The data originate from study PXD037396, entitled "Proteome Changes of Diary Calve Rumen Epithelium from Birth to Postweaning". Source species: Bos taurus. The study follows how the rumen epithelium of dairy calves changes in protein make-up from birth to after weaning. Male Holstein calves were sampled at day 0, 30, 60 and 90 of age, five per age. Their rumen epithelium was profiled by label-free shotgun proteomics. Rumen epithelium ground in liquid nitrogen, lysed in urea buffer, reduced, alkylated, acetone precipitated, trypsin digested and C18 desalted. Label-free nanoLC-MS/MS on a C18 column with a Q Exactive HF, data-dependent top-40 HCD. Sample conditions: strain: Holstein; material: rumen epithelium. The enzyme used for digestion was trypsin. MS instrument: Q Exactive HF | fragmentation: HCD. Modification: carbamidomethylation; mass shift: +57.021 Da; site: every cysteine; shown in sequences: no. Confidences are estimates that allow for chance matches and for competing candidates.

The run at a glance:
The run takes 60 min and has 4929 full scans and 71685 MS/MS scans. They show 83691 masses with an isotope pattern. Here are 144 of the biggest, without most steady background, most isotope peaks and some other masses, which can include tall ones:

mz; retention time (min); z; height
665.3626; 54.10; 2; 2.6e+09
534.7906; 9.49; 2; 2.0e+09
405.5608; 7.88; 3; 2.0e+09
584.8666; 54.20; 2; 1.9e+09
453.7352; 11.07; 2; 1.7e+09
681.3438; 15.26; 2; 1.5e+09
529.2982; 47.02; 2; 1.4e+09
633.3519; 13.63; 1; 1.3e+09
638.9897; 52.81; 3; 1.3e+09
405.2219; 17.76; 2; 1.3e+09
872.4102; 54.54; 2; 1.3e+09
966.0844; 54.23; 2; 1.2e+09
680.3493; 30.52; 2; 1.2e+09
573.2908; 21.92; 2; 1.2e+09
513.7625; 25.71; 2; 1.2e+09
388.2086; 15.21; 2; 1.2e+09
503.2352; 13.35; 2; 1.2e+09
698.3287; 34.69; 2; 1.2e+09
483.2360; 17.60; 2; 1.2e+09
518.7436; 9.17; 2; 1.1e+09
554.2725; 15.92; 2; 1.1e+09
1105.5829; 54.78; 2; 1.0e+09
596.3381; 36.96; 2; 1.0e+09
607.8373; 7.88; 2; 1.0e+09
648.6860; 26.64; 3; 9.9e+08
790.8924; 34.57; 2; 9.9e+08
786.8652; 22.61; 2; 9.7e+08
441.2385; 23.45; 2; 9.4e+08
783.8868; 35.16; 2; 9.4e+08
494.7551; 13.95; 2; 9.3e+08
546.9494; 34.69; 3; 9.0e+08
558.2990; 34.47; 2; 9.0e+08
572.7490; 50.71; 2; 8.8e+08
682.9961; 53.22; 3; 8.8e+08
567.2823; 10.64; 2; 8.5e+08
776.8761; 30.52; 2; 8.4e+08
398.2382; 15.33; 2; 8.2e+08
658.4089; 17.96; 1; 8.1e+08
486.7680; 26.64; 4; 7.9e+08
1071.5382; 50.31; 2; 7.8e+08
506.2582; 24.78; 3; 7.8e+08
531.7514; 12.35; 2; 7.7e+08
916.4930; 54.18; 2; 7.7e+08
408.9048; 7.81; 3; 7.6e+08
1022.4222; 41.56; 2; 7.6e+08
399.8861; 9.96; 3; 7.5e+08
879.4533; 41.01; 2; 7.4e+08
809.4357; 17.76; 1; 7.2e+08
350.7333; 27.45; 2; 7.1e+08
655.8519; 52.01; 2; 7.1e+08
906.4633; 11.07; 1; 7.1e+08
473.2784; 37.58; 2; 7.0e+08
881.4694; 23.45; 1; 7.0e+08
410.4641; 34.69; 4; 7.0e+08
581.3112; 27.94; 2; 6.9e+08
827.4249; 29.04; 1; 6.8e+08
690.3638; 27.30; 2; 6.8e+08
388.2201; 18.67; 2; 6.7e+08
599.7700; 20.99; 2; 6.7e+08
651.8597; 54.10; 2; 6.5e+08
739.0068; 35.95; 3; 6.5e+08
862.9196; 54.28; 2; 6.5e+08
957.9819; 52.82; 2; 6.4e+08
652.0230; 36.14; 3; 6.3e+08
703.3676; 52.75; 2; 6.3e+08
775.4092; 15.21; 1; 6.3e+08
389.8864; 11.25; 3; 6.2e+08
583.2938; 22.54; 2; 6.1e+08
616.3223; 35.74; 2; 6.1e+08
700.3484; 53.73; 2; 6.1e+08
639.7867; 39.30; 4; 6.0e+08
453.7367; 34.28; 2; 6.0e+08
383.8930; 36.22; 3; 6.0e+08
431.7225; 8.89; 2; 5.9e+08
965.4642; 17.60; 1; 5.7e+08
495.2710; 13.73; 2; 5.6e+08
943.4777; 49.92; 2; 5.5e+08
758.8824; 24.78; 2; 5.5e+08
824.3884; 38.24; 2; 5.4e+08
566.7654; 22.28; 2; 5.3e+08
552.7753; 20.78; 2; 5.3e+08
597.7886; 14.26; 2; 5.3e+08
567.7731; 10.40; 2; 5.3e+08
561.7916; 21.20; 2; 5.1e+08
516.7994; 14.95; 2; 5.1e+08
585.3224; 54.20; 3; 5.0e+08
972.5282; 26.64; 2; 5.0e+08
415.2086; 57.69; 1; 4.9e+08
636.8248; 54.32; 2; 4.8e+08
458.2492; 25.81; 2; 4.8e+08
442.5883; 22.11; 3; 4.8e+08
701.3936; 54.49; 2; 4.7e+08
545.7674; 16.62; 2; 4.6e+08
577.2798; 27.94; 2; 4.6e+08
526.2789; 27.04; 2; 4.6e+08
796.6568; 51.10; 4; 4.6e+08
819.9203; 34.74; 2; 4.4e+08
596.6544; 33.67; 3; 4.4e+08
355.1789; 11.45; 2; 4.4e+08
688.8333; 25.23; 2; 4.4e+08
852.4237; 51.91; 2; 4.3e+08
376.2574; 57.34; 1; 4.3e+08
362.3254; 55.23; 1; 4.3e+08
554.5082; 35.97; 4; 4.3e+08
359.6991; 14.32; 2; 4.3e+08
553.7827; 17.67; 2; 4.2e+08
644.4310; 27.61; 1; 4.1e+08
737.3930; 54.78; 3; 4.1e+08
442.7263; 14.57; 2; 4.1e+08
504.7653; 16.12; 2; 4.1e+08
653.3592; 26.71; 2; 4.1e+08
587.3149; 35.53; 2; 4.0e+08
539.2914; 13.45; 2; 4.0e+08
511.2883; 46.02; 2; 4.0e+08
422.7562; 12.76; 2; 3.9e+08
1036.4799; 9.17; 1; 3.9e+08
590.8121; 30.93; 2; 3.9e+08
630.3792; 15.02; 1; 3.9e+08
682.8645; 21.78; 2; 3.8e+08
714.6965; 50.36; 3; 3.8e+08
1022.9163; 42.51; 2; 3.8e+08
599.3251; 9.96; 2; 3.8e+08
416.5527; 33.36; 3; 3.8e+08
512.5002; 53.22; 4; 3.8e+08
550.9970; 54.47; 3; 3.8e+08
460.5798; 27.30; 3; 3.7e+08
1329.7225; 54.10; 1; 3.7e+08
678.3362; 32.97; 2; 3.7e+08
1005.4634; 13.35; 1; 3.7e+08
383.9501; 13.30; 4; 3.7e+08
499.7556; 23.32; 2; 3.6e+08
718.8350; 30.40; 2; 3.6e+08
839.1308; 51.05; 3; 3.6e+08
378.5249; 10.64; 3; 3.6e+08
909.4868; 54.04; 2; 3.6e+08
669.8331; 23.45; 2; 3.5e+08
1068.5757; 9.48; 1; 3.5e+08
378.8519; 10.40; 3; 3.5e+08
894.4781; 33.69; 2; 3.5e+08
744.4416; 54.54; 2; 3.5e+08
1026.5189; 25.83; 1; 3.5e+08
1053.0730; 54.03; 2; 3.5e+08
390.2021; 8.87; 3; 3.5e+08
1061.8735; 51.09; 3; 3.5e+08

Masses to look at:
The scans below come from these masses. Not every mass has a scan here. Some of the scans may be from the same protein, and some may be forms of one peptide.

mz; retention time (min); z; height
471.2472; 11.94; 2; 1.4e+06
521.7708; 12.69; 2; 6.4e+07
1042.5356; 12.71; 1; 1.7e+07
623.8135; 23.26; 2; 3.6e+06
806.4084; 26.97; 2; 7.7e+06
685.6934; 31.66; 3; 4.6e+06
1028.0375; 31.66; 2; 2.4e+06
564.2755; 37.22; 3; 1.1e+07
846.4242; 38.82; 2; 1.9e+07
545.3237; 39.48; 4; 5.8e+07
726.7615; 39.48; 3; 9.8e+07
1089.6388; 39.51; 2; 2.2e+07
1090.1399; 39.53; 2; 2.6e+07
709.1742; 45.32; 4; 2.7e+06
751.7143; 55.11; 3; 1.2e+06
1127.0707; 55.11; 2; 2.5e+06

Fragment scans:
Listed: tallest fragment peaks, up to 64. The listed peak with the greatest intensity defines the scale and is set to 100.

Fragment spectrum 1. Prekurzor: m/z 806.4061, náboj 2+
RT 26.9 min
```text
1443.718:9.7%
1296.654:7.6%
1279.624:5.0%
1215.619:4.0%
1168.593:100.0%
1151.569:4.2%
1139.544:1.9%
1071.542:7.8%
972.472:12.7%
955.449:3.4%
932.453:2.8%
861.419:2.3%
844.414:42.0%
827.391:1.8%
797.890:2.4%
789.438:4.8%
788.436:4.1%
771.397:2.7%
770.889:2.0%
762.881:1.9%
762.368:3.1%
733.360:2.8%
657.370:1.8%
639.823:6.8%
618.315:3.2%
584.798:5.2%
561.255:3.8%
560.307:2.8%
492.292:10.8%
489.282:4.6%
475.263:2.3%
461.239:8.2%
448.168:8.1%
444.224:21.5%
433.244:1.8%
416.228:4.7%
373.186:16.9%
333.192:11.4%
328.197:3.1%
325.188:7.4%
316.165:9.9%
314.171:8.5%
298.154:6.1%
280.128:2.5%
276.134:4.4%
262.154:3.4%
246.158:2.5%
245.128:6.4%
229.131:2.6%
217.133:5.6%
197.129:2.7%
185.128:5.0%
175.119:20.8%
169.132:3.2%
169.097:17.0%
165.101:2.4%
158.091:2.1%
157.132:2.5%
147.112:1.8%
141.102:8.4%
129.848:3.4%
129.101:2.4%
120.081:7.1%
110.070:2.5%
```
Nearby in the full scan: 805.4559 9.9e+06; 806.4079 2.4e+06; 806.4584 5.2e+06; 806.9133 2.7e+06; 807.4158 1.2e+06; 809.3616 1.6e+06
Marked peaks:
175.119,y1 +R
489.282,y4 +SQV
618.315,y5 +E
844.414,y7 +PE
972.472,y8 +Q
1071.542,y9 +V
1168.593,y10 +P
584.798,y10++
1296.654,y11 +Q
1443.718,y12 +F
770.889,y13++ +P
169.097,b2 +AP
316.165,b3 +F
444.224,b4 +Q
158.091,y1-NH3
827.391,y7-NH3
955.449,y8-NH3
1151.569,y10-NH3
1279.624,y11-NH3
639.823,y11-H2O++
298.154,b3-H2O
141.102,a2
416.228,a4
797.890,prec-NH3++
169.132,int(PV-CO)
197.129,int(PV)
217.133,int(PF-CO)
245.128,int(PF)
276.134,int(FQ)
325.188,int(QPV)
373.186,int(PFQ)
120.081,imm(F)
771.397,y13++ iso1
Candidates:
1. APFQPVQPEESQVR [99%]
Protein: Alpha-2-macroglobulin like 1 (A2ML1, F1MB32)

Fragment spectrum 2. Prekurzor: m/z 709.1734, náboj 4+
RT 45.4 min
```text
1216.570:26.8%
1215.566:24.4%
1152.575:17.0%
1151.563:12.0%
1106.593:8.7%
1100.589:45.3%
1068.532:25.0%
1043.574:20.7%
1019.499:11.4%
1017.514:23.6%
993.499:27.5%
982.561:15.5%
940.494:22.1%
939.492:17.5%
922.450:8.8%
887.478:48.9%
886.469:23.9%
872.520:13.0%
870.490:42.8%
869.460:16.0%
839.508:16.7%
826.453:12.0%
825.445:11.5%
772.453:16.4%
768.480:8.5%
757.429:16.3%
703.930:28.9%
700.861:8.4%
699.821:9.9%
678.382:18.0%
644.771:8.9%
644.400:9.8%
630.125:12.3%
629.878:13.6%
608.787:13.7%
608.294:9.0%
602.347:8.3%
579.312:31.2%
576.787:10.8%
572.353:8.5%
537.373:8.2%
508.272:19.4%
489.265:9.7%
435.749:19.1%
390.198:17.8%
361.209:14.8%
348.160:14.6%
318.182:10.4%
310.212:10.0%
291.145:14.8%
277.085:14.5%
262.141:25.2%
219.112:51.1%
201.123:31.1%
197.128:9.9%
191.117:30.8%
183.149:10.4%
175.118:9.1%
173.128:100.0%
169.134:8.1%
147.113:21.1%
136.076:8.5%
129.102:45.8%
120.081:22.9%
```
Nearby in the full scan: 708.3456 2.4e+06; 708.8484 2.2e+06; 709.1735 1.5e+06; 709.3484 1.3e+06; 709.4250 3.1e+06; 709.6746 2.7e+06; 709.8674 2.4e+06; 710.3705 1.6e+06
Marked peaks:
147.113,y1 +K
644.400,y6
870.490,y8 +PE
435.749,y8++
703.930,y13++
839.508,y24+++
629.878,y24++++
872.520,y25+++ +V
219.112,b2 +AF
318.182,b3 +V
129.102,y1-H2O
191.117,a2
310.212,int(VPL)
537.373,int(PVLVK)
120.081,imm(F)
630.125,y24++++ iso1
Candidates:
1. AFVPLKGGSDTLIKPVLVKPEGVLVEK [60%]
Protein: Alpha-2-macroglobulin like 1 (A2ML1, F1MB32), if the peptide is right

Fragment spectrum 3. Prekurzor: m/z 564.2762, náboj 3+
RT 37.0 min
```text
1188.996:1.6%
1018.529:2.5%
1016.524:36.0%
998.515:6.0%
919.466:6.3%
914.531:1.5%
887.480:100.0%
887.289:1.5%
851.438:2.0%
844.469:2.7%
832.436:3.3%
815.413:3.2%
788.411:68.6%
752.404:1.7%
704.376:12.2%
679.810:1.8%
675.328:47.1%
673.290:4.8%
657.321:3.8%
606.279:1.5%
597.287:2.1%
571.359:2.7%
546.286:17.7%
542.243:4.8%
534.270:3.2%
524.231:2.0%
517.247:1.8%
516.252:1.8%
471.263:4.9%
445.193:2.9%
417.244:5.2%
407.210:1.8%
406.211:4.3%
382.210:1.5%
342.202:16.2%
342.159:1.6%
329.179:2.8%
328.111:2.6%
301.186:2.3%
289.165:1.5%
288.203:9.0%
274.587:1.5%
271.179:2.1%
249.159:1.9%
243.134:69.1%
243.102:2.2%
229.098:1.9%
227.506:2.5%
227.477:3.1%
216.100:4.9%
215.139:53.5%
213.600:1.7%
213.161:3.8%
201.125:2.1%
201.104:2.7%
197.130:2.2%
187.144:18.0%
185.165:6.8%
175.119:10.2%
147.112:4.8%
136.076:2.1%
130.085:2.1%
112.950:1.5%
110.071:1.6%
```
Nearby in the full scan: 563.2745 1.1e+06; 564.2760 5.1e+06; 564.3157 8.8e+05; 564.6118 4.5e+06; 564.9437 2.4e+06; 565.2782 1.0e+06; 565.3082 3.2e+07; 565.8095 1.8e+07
Marked peaks:
147.112,y1 +K
406.211,y3 +CV
534.270,y4 +Q
704.376,y6 +GL
832.436,y7 +Q
919.466,y8 +S
1018.529,y9 +V
215.139,b2 +TI
445.193,b4 +DD
542.243,b5 +P
673.290,b6 +M
130.085,y1-NH3
517.247,y4-NH3
815.413,y7-NH3
197.130,b2-H2O
524.231,b5-H2O
187.144,a2
Candidates:
1. TIDDPMVSQGLQCVK [99%]
Protein: Alpha-2-macroglobulin like 1 (A2ML1, F1MB32)

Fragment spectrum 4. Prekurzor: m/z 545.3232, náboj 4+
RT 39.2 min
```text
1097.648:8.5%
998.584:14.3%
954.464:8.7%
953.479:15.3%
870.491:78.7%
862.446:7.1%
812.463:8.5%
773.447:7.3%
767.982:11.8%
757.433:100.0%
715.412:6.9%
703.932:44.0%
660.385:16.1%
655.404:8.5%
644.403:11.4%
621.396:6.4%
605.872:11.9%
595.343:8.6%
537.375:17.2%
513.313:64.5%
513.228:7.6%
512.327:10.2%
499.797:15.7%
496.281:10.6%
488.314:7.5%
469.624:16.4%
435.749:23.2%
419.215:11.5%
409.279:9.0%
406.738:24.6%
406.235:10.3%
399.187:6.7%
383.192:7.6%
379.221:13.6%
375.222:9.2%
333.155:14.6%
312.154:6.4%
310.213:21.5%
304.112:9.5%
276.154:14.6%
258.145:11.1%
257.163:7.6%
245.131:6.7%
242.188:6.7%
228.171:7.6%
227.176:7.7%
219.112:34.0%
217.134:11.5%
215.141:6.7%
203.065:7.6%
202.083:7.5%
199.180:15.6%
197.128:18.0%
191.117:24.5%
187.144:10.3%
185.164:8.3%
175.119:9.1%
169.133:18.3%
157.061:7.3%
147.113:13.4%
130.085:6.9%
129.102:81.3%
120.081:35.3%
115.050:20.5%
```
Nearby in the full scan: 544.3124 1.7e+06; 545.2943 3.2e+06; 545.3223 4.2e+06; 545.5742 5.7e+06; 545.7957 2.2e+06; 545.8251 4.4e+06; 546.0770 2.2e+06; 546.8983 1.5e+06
Marked peaks:
147.113,y1 +K
276.154,y2 +E
375.222,y3 +V
488.314,y4 +L
644.403,y6 +GV
773.447,y7 +E
870.491,y8 +P
435.749,y8++
998.584,y9 +K
499.797,y9++
1097.648,y10 +V
605.872,y11++ +L
655.404,y12++ +V
703.932,y13++ +P
469.624,y13+++
767.982,y14++ +K
512.327,y14+++
621.396,y17+++ +TLI
115.050,b2 +GG
202.083,b3 +S
129.102,y1-H2O
130.085,y1-NH3
258.145,y2-H2O
513.228,b6-H2O
304.112,int(SDT)
310.213,int(PVL)
383.192,int(PEGV)
409.279,int(PVLV)
537.375,int(PVLVK)
595.343,int(PEGVLV)
Candidates:
1. GGSDTLIKPVLVKPEGVLVEK [99%]
Protein: Alpha-2-macroglobulin like 1 (A2ML1, F1MB32)
Probable second peptide in the scan: FANPFPAAVR, 2+, precursor 545.29. Ions: y1 175.119, b2 219.112, b3 333.155, y5 513.313, y6 660.385, y7 757.433

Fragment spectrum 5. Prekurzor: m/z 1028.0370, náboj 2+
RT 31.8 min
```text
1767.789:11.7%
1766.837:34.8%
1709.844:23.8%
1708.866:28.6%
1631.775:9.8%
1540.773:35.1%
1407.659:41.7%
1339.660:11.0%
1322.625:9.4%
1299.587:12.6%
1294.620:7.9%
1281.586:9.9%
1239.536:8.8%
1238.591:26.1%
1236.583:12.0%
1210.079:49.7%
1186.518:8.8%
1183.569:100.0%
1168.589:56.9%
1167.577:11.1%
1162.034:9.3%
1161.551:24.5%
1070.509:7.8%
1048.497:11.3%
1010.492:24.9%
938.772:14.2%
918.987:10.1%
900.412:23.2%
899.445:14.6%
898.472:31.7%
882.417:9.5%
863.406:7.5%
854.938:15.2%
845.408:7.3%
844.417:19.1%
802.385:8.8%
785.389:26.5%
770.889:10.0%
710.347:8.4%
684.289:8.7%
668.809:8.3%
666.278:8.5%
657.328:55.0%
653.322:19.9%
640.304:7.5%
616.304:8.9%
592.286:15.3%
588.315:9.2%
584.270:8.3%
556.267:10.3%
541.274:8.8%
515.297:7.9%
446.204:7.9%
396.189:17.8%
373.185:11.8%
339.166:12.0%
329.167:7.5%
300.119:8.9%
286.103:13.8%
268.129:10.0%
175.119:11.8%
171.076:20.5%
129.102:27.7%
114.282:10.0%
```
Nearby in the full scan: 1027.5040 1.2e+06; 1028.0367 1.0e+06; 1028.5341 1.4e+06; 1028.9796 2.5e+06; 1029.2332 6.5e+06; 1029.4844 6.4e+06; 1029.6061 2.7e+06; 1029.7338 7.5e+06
Relative to scan 1, the neutral mass is about 443.26 Da heavier. The peaks in common include scan 1's y1, y7, y10 and y13++.
Marked peaks:
175.119,y1 +R
844.417,y7
1168.589,y10 +PVQ
1540.773,y13 +PFQ
770.889,y13++
1708.866,y15 +PA
854.938,y15++
918.987,y16++ +K
515.297,b5
Candidates:
1. AFKPAPFQPVQPEESQVR [85%]
Protein: Alpha-2-macroglobulin like 1 (A2ML1, F1MB32)

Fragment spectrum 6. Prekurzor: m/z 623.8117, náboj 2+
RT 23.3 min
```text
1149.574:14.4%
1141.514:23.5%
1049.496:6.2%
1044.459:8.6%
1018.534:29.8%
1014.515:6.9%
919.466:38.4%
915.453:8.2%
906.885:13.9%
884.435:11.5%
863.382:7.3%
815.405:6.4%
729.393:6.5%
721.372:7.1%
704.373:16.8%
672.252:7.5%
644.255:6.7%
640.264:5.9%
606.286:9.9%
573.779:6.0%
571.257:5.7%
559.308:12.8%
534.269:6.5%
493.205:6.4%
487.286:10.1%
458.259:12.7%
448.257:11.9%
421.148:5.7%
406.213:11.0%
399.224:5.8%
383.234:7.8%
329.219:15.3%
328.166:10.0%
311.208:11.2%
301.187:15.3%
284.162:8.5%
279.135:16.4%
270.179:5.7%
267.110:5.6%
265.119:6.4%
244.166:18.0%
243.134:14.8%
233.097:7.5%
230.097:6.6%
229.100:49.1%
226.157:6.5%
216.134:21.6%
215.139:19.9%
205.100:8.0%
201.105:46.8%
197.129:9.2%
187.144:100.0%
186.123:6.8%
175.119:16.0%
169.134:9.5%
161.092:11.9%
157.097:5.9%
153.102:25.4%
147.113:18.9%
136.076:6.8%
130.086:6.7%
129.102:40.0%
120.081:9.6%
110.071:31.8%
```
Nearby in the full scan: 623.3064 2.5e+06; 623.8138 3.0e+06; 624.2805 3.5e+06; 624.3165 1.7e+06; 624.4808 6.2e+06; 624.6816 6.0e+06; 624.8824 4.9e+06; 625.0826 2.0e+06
Relative to scan 3, this peptide measures about 444.20 Da lighter. The peaks in common include that scan's y1, y3, y4, y6, y8 and y9.
Marked peaks:
147.113,y1 +K
406.213,y3 +CV
534.269,y4 +Q
704.373,y6 +GL
919.466,y8 +SQ
1018.534,y9 +V
1149.574,y10 +M
229.100,b2 +PM
328.166,b3 +V
129.102,y1-H2O
130.086,y1-NH3
815.405,y7-NH3
201.105,a2
Candidates:
1. PMVSQGLQCVK [99%]
Protein: Alpha-2-macroglobulin like 1 (A2ML1, F1MB32)

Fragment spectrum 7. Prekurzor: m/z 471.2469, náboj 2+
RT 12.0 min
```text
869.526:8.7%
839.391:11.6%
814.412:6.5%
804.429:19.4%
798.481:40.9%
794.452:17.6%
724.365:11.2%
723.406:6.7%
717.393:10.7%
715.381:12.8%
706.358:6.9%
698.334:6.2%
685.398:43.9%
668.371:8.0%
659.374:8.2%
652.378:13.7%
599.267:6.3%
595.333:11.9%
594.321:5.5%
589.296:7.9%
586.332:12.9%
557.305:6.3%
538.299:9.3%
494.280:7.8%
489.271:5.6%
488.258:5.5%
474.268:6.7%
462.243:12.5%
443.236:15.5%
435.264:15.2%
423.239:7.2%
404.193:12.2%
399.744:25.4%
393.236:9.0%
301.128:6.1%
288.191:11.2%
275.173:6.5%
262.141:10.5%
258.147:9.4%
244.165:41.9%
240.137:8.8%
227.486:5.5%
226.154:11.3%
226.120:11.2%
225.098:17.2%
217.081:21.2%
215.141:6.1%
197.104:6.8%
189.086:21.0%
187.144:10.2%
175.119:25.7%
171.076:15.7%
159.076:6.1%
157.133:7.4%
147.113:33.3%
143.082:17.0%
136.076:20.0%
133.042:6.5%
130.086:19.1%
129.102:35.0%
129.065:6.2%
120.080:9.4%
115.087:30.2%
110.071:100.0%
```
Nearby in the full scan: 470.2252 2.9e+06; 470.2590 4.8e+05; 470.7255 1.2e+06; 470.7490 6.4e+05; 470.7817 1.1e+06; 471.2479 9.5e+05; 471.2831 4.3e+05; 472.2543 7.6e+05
Marked peaks:
147.113,y1 +K
244.165,y2 +P
404.193,y3 +C
717.393,y6 +SLL
804.429,y7 +S
225.098,b2 +HS
538.299,b5 +SLL
698.334,b6 +C
129.102,y1-H2O
130.086,y1-NH3
226.154,y2-H2O
197.104,a2
462.243,prec-H2O++
110.071,imm(H)
133.042,imm(C(cam))
Candidates:
1. HSSLLCPK [98%]
Protein: Alpha-2-macroglobulin like 1 (A2ML1, F1MB32)

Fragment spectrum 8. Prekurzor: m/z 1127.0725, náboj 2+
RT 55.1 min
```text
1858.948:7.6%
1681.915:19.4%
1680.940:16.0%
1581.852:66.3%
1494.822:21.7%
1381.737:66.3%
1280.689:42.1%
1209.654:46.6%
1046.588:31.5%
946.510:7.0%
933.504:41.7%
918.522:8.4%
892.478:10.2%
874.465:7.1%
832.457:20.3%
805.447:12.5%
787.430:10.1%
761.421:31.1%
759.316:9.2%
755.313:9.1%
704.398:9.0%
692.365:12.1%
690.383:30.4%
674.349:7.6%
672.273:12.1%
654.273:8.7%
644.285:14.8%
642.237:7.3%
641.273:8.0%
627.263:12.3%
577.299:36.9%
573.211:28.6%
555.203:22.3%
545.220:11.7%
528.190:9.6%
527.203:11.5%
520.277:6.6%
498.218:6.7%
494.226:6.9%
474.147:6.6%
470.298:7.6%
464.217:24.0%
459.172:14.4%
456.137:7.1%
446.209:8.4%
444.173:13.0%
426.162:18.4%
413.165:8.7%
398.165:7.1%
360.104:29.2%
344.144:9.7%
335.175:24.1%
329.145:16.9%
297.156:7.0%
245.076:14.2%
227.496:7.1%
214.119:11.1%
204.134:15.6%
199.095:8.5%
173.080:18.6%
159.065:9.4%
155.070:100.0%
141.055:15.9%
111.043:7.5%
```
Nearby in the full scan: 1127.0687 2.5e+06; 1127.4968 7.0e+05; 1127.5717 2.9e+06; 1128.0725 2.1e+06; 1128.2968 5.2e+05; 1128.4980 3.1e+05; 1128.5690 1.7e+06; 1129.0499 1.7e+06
Marked peaks:
204.134,y2 +GK
335.175,y3 +M
464.217,y4 +E
577.299,y5 +L
690.383,y6 +L
761.421,y7 +A
832.457,y8 +A
933.504,y9 +T
1046.588,y10 +I
1209.654,y11 +Y
1280.689,y12 +A
1381.737,y13 +T
1494.822,y14 +L
1581.852,y15 +S
214.119,b3 +GGV
329.145,b4 +D
444.173,b5 +D
573.211,b6 +E
759.316,b8 +VS
446.209,y4-H2O
426.162,b5-H2O
555.203,b6-H2O
654.273,b7-H2O
545.220,a6
245.076,int(DE)
344.144,int(DEV)
360.104,int(DDE)
459.172,int(VDDE)
Candidates:
1. GGVDDEVSLTAYITAALLEMGK [99%]
Protein: Alpha-2-macroglobulin like 1 (A2ML1, F1MB32)

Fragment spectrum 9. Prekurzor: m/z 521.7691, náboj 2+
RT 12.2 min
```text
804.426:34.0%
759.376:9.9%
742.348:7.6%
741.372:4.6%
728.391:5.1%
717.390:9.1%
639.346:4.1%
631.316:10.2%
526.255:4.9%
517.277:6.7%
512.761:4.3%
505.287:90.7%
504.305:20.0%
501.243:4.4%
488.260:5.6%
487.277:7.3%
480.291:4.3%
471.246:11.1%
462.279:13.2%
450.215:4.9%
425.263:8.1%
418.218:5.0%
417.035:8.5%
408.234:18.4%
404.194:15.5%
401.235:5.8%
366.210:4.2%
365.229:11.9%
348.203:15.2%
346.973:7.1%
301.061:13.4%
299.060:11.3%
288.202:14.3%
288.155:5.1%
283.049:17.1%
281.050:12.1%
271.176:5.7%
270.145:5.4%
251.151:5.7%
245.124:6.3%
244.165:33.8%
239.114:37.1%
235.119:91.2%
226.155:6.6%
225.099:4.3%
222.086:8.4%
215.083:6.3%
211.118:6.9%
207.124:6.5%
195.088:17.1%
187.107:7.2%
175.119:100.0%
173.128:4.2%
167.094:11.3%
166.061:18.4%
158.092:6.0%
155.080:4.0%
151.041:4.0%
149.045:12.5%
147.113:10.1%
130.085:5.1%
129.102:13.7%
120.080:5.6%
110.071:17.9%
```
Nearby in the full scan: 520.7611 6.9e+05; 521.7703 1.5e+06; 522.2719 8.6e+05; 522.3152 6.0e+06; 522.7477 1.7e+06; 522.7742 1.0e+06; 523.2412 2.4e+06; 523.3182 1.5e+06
Against scan 7, this peptide measures about 101.04 Da heavier. The peaks in common include scan 7's y1, y2, y3, y6 and y7. Moved by the same mass: that scan's b5 to 639.346 (b6 here).
Marked peaks:
147.113,y1 +K
244.165,y2 +P
404.194,y3 +C
517.277,y4 +L
717.390,y6 +SL
804.426,y7 +S
471.246,y8++ +H
239.114,b2 +TH
526.255,b5 +SSL
639.346,b6 +L
129.102,y1-H2O
130.085,y1-NH3
226.155,y2-H2O
211.118,a2
512.761,prec-H2O++
270.145,int(SSL-H2O)
288.155,int(SSL)
401.235,int(SSLL)
110.071,imm(H)
Candidates:
1. THSSLLCPK [99%]
Protein: Alpha-2-macroglobulin like 1 (A2ML1, F1MB32)

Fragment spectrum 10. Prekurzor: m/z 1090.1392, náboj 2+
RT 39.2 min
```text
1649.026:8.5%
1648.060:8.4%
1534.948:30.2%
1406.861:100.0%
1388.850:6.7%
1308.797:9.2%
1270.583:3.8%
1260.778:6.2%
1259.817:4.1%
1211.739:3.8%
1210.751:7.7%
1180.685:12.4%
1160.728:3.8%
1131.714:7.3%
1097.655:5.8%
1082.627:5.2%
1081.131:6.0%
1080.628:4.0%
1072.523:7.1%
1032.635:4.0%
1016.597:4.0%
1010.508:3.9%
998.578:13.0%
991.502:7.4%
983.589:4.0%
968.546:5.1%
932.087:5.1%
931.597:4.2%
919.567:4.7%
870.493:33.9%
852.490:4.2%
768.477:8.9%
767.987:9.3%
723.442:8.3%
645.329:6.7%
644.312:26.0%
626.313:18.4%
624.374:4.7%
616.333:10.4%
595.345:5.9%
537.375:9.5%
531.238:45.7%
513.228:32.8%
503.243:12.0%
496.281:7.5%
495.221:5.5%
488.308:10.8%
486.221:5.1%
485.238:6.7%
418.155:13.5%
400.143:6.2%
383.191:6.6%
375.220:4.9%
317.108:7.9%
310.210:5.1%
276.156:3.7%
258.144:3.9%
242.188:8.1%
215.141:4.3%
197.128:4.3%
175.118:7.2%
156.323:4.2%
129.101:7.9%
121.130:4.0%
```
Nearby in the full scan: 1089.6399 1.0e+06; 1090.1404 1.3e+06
Marked peaks:
276.156,y2 +EK
375.220,y3 +V
488.308,y4 +L
870.493,y8
998.578,y9 +K
1097.655,y10 +V
1210.751,y11 +L
1406.861,y13 +PV
1534.948,y14 +K
767.987,y14++
1648.060,y15 +I
931.597,y17++ +TL
1032.635,y19++ +SD
317.108,b4
418.155,b5 +T
531.238,b6 +L
968.546,b10
1180.685,b12 +LV
1308.797,b13 +K
1016.597,b20++
129.101,y1-H2O
258.144,y2-H2O
852.490,y8-H2O
1388.850,y13-H2O
400.143,b5-H2O
513.228,b6-H2O
626.313,b7-H2O
503.243,a6
1080.628,prec-H2O++
1081.131,prec-NH3++
197.128,int(PV)
215.141,int(TL)
242.188,int(IK)
310.210,int(PVL)
383.191,int(PEGV)
537.375,int(PVLVK)
595.345,int(PEGVLV)
Candidates:
1. GGSDTLIKPVLVKPEGVLVEK via the M+1 peak [99%]
Protein: Alpha-2-macroglobulin like 1 (A2ML1, F1MB32)

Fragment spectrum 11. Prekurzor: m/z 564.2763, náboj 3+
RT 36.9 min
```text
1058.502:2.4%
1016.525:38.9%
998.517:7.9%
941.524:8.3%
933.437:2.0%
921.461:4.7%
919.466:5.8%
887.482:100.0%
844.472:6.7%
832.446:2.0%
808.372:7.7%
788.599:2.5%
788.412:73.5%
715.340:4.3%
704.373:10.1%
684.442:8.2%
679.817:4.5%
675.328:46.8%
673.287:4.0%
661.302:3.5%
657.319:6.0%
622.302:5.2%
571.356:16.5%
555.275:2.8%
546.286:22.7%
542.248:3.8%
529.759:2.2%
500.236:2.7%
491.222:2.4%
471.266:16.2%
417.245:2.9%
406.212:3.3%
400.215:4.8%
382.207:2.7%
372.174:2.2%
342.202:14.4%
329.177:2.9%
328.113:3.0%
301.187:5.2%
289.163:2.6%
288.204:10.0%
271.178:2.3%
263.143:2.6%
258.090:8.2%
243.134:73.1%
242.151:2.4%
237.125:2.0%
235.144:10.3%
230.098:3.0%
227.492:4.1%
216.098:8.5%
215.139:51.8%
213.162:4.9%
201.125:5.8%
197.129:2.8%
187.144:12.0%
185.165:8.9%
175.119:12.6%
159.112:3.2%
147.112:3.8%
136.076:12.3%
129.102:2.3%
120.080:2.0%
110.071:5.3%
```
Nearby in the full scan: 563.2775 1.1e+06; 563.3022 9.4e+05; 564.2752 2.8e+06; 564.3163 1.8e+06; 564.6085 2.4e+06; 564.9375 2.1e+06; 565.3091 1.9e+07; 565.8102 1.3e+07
Same precursor as scan 3 and at about the same time. Shared peaks include scan 3's b2, b5, b6, y1, y3, y6, y7 and y8.
Marked peaks:
147.112,y1 +K
406.212,y3 +CV
704.373,y6 +GLQ
832.446,y7 +Q
919.466,y8 +S
215.139,b2 +TI
542.248,b5 +DDP
673.287,b6 +M
129.102,y1-H2O
197.129,b2-H2O
187.144,a2
Candidates:
1. TIDDPMVSQGLQCVK [90%]
Protein: Alpha-2-macroglobulin like 1 (A2ML1, F1MB32)
Probable second peptide in the scan: VSPCLPVLSR, 2+, precursor 564.31. Ions: y1 175.119, y5 571.356, y6 684.442, y7 844.472, y8 941.524

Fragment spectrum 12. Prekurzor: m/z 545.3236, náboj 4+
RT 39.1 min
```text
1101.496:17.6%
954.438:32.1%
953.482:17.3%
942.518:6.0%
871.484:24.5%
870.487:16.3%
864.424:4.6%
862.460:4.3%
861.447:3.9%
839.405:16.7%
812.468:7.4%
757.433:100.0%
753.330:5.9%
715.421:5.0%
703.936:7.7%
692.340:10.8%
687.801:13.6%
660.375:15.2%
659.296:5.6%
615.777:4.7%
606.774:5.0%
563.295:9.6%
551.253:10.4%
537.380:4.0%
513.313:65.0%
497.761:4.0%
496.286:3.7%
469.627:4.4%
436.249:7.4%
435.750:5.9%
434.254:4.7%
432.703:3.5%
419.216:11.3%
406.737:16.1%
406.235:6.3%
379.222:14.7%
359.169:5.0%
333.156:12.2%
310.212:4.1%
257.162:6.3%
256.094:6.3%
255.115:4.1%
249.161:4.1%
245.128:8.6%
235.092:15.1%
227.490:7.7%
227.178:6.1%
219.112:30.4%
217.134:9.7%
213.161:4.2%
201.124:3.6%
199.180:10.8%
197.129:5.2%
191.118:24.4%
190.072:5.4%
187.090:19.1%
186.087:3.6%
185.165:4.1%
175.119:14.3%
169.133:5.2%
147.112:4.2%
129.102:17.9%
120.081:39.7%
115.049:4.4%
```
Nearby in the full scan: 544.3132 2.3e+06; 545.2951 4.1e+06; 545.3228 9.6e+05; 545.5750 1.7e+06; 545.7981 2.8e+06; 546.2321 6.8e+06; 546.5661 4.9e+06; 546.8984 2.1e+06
Same precursor as scan 4 and at about the same time. Recurring here: that scan's b2, y1, y8, y8++, y13++ and y13+++.
Marked peaks:
147.112,y1 +K
870.487,y8
435.750,y8++
703.936,y13++
469.627,y13+++
115.049,b2 +GG
129.102,y1-H2O
Candidates:
1. GGSDTLIKPVLVKPEGVLVEK [60%]
Protein: Alpha-2-macroglobulin like 1 (A2ML1, F1MB32), if the peptide is right
Probable second peptide in the scan: MMGSEFDFEEMKR, 3+, precursor 546.23. Ions: y1 175.119, y3 434.254, y4 563.295, y5 692.340, y6 839.405, y7 954.438, y8 1101.496

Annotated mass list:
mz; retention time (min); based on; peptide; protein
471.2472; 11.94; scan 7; HSSLLCPK; A2ML1
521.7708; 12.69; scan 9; THSSLLCPK; A2ML1
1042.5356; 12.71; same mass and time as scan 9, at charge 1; THSSLLCPK; A2ML1
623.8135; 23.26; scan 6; PMVSQGLQCVK; A2ML1
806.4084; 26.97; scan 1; APFQPVQPEESQVR; A2ML1
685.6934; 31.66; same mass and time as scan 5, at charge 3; AFKPAPFQPVQPEESQVR; A2ML1
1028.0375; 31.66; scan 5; AFKPAPFQPVQPEESQVR; A2ML1
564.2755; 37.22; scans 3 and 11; TIDDPMVSQGLQCVK; A2ML1
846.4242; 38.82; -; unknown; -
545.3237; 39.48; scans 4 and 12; GGSDTLIKPVLVKPEGVLVEK; A2ML1
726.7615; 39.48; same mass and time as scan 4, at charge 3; GGSDTLIKPVLVKPEGVLVEK; A2ML1
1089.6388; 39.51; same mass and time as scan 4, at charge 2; GGSDTLIKPVLVKPEGVLVEK; A2ML1
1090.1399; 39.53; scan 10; GGSDTLIKPVLVKPEGVLVEK via the M+1 peak; A2ML1
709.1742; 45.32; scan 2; AFVPLKGGSDTLIKPVLVKPEGVLVEK (uncertain); A2ML1, if the peptide is right
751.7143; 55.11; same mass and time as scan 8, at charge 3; GGVDDEVSLTAYITAALLEMGK; A2ML1
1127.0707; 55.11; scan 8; GGVDDEVSLTAYITAALLEMGK; A2ML1

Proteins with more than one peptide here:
- Scans 1, 3, 4, 5, 6, 7, 8, 9, 10 and 11: 8 peptides of Alpha-2-macroglobulin like 1 (A2ML1, F1MB32). These scans cover residues 717-734, 896-925 and 1093-1129 of its 1458 residues. Scans 2 and 12 may belong here too.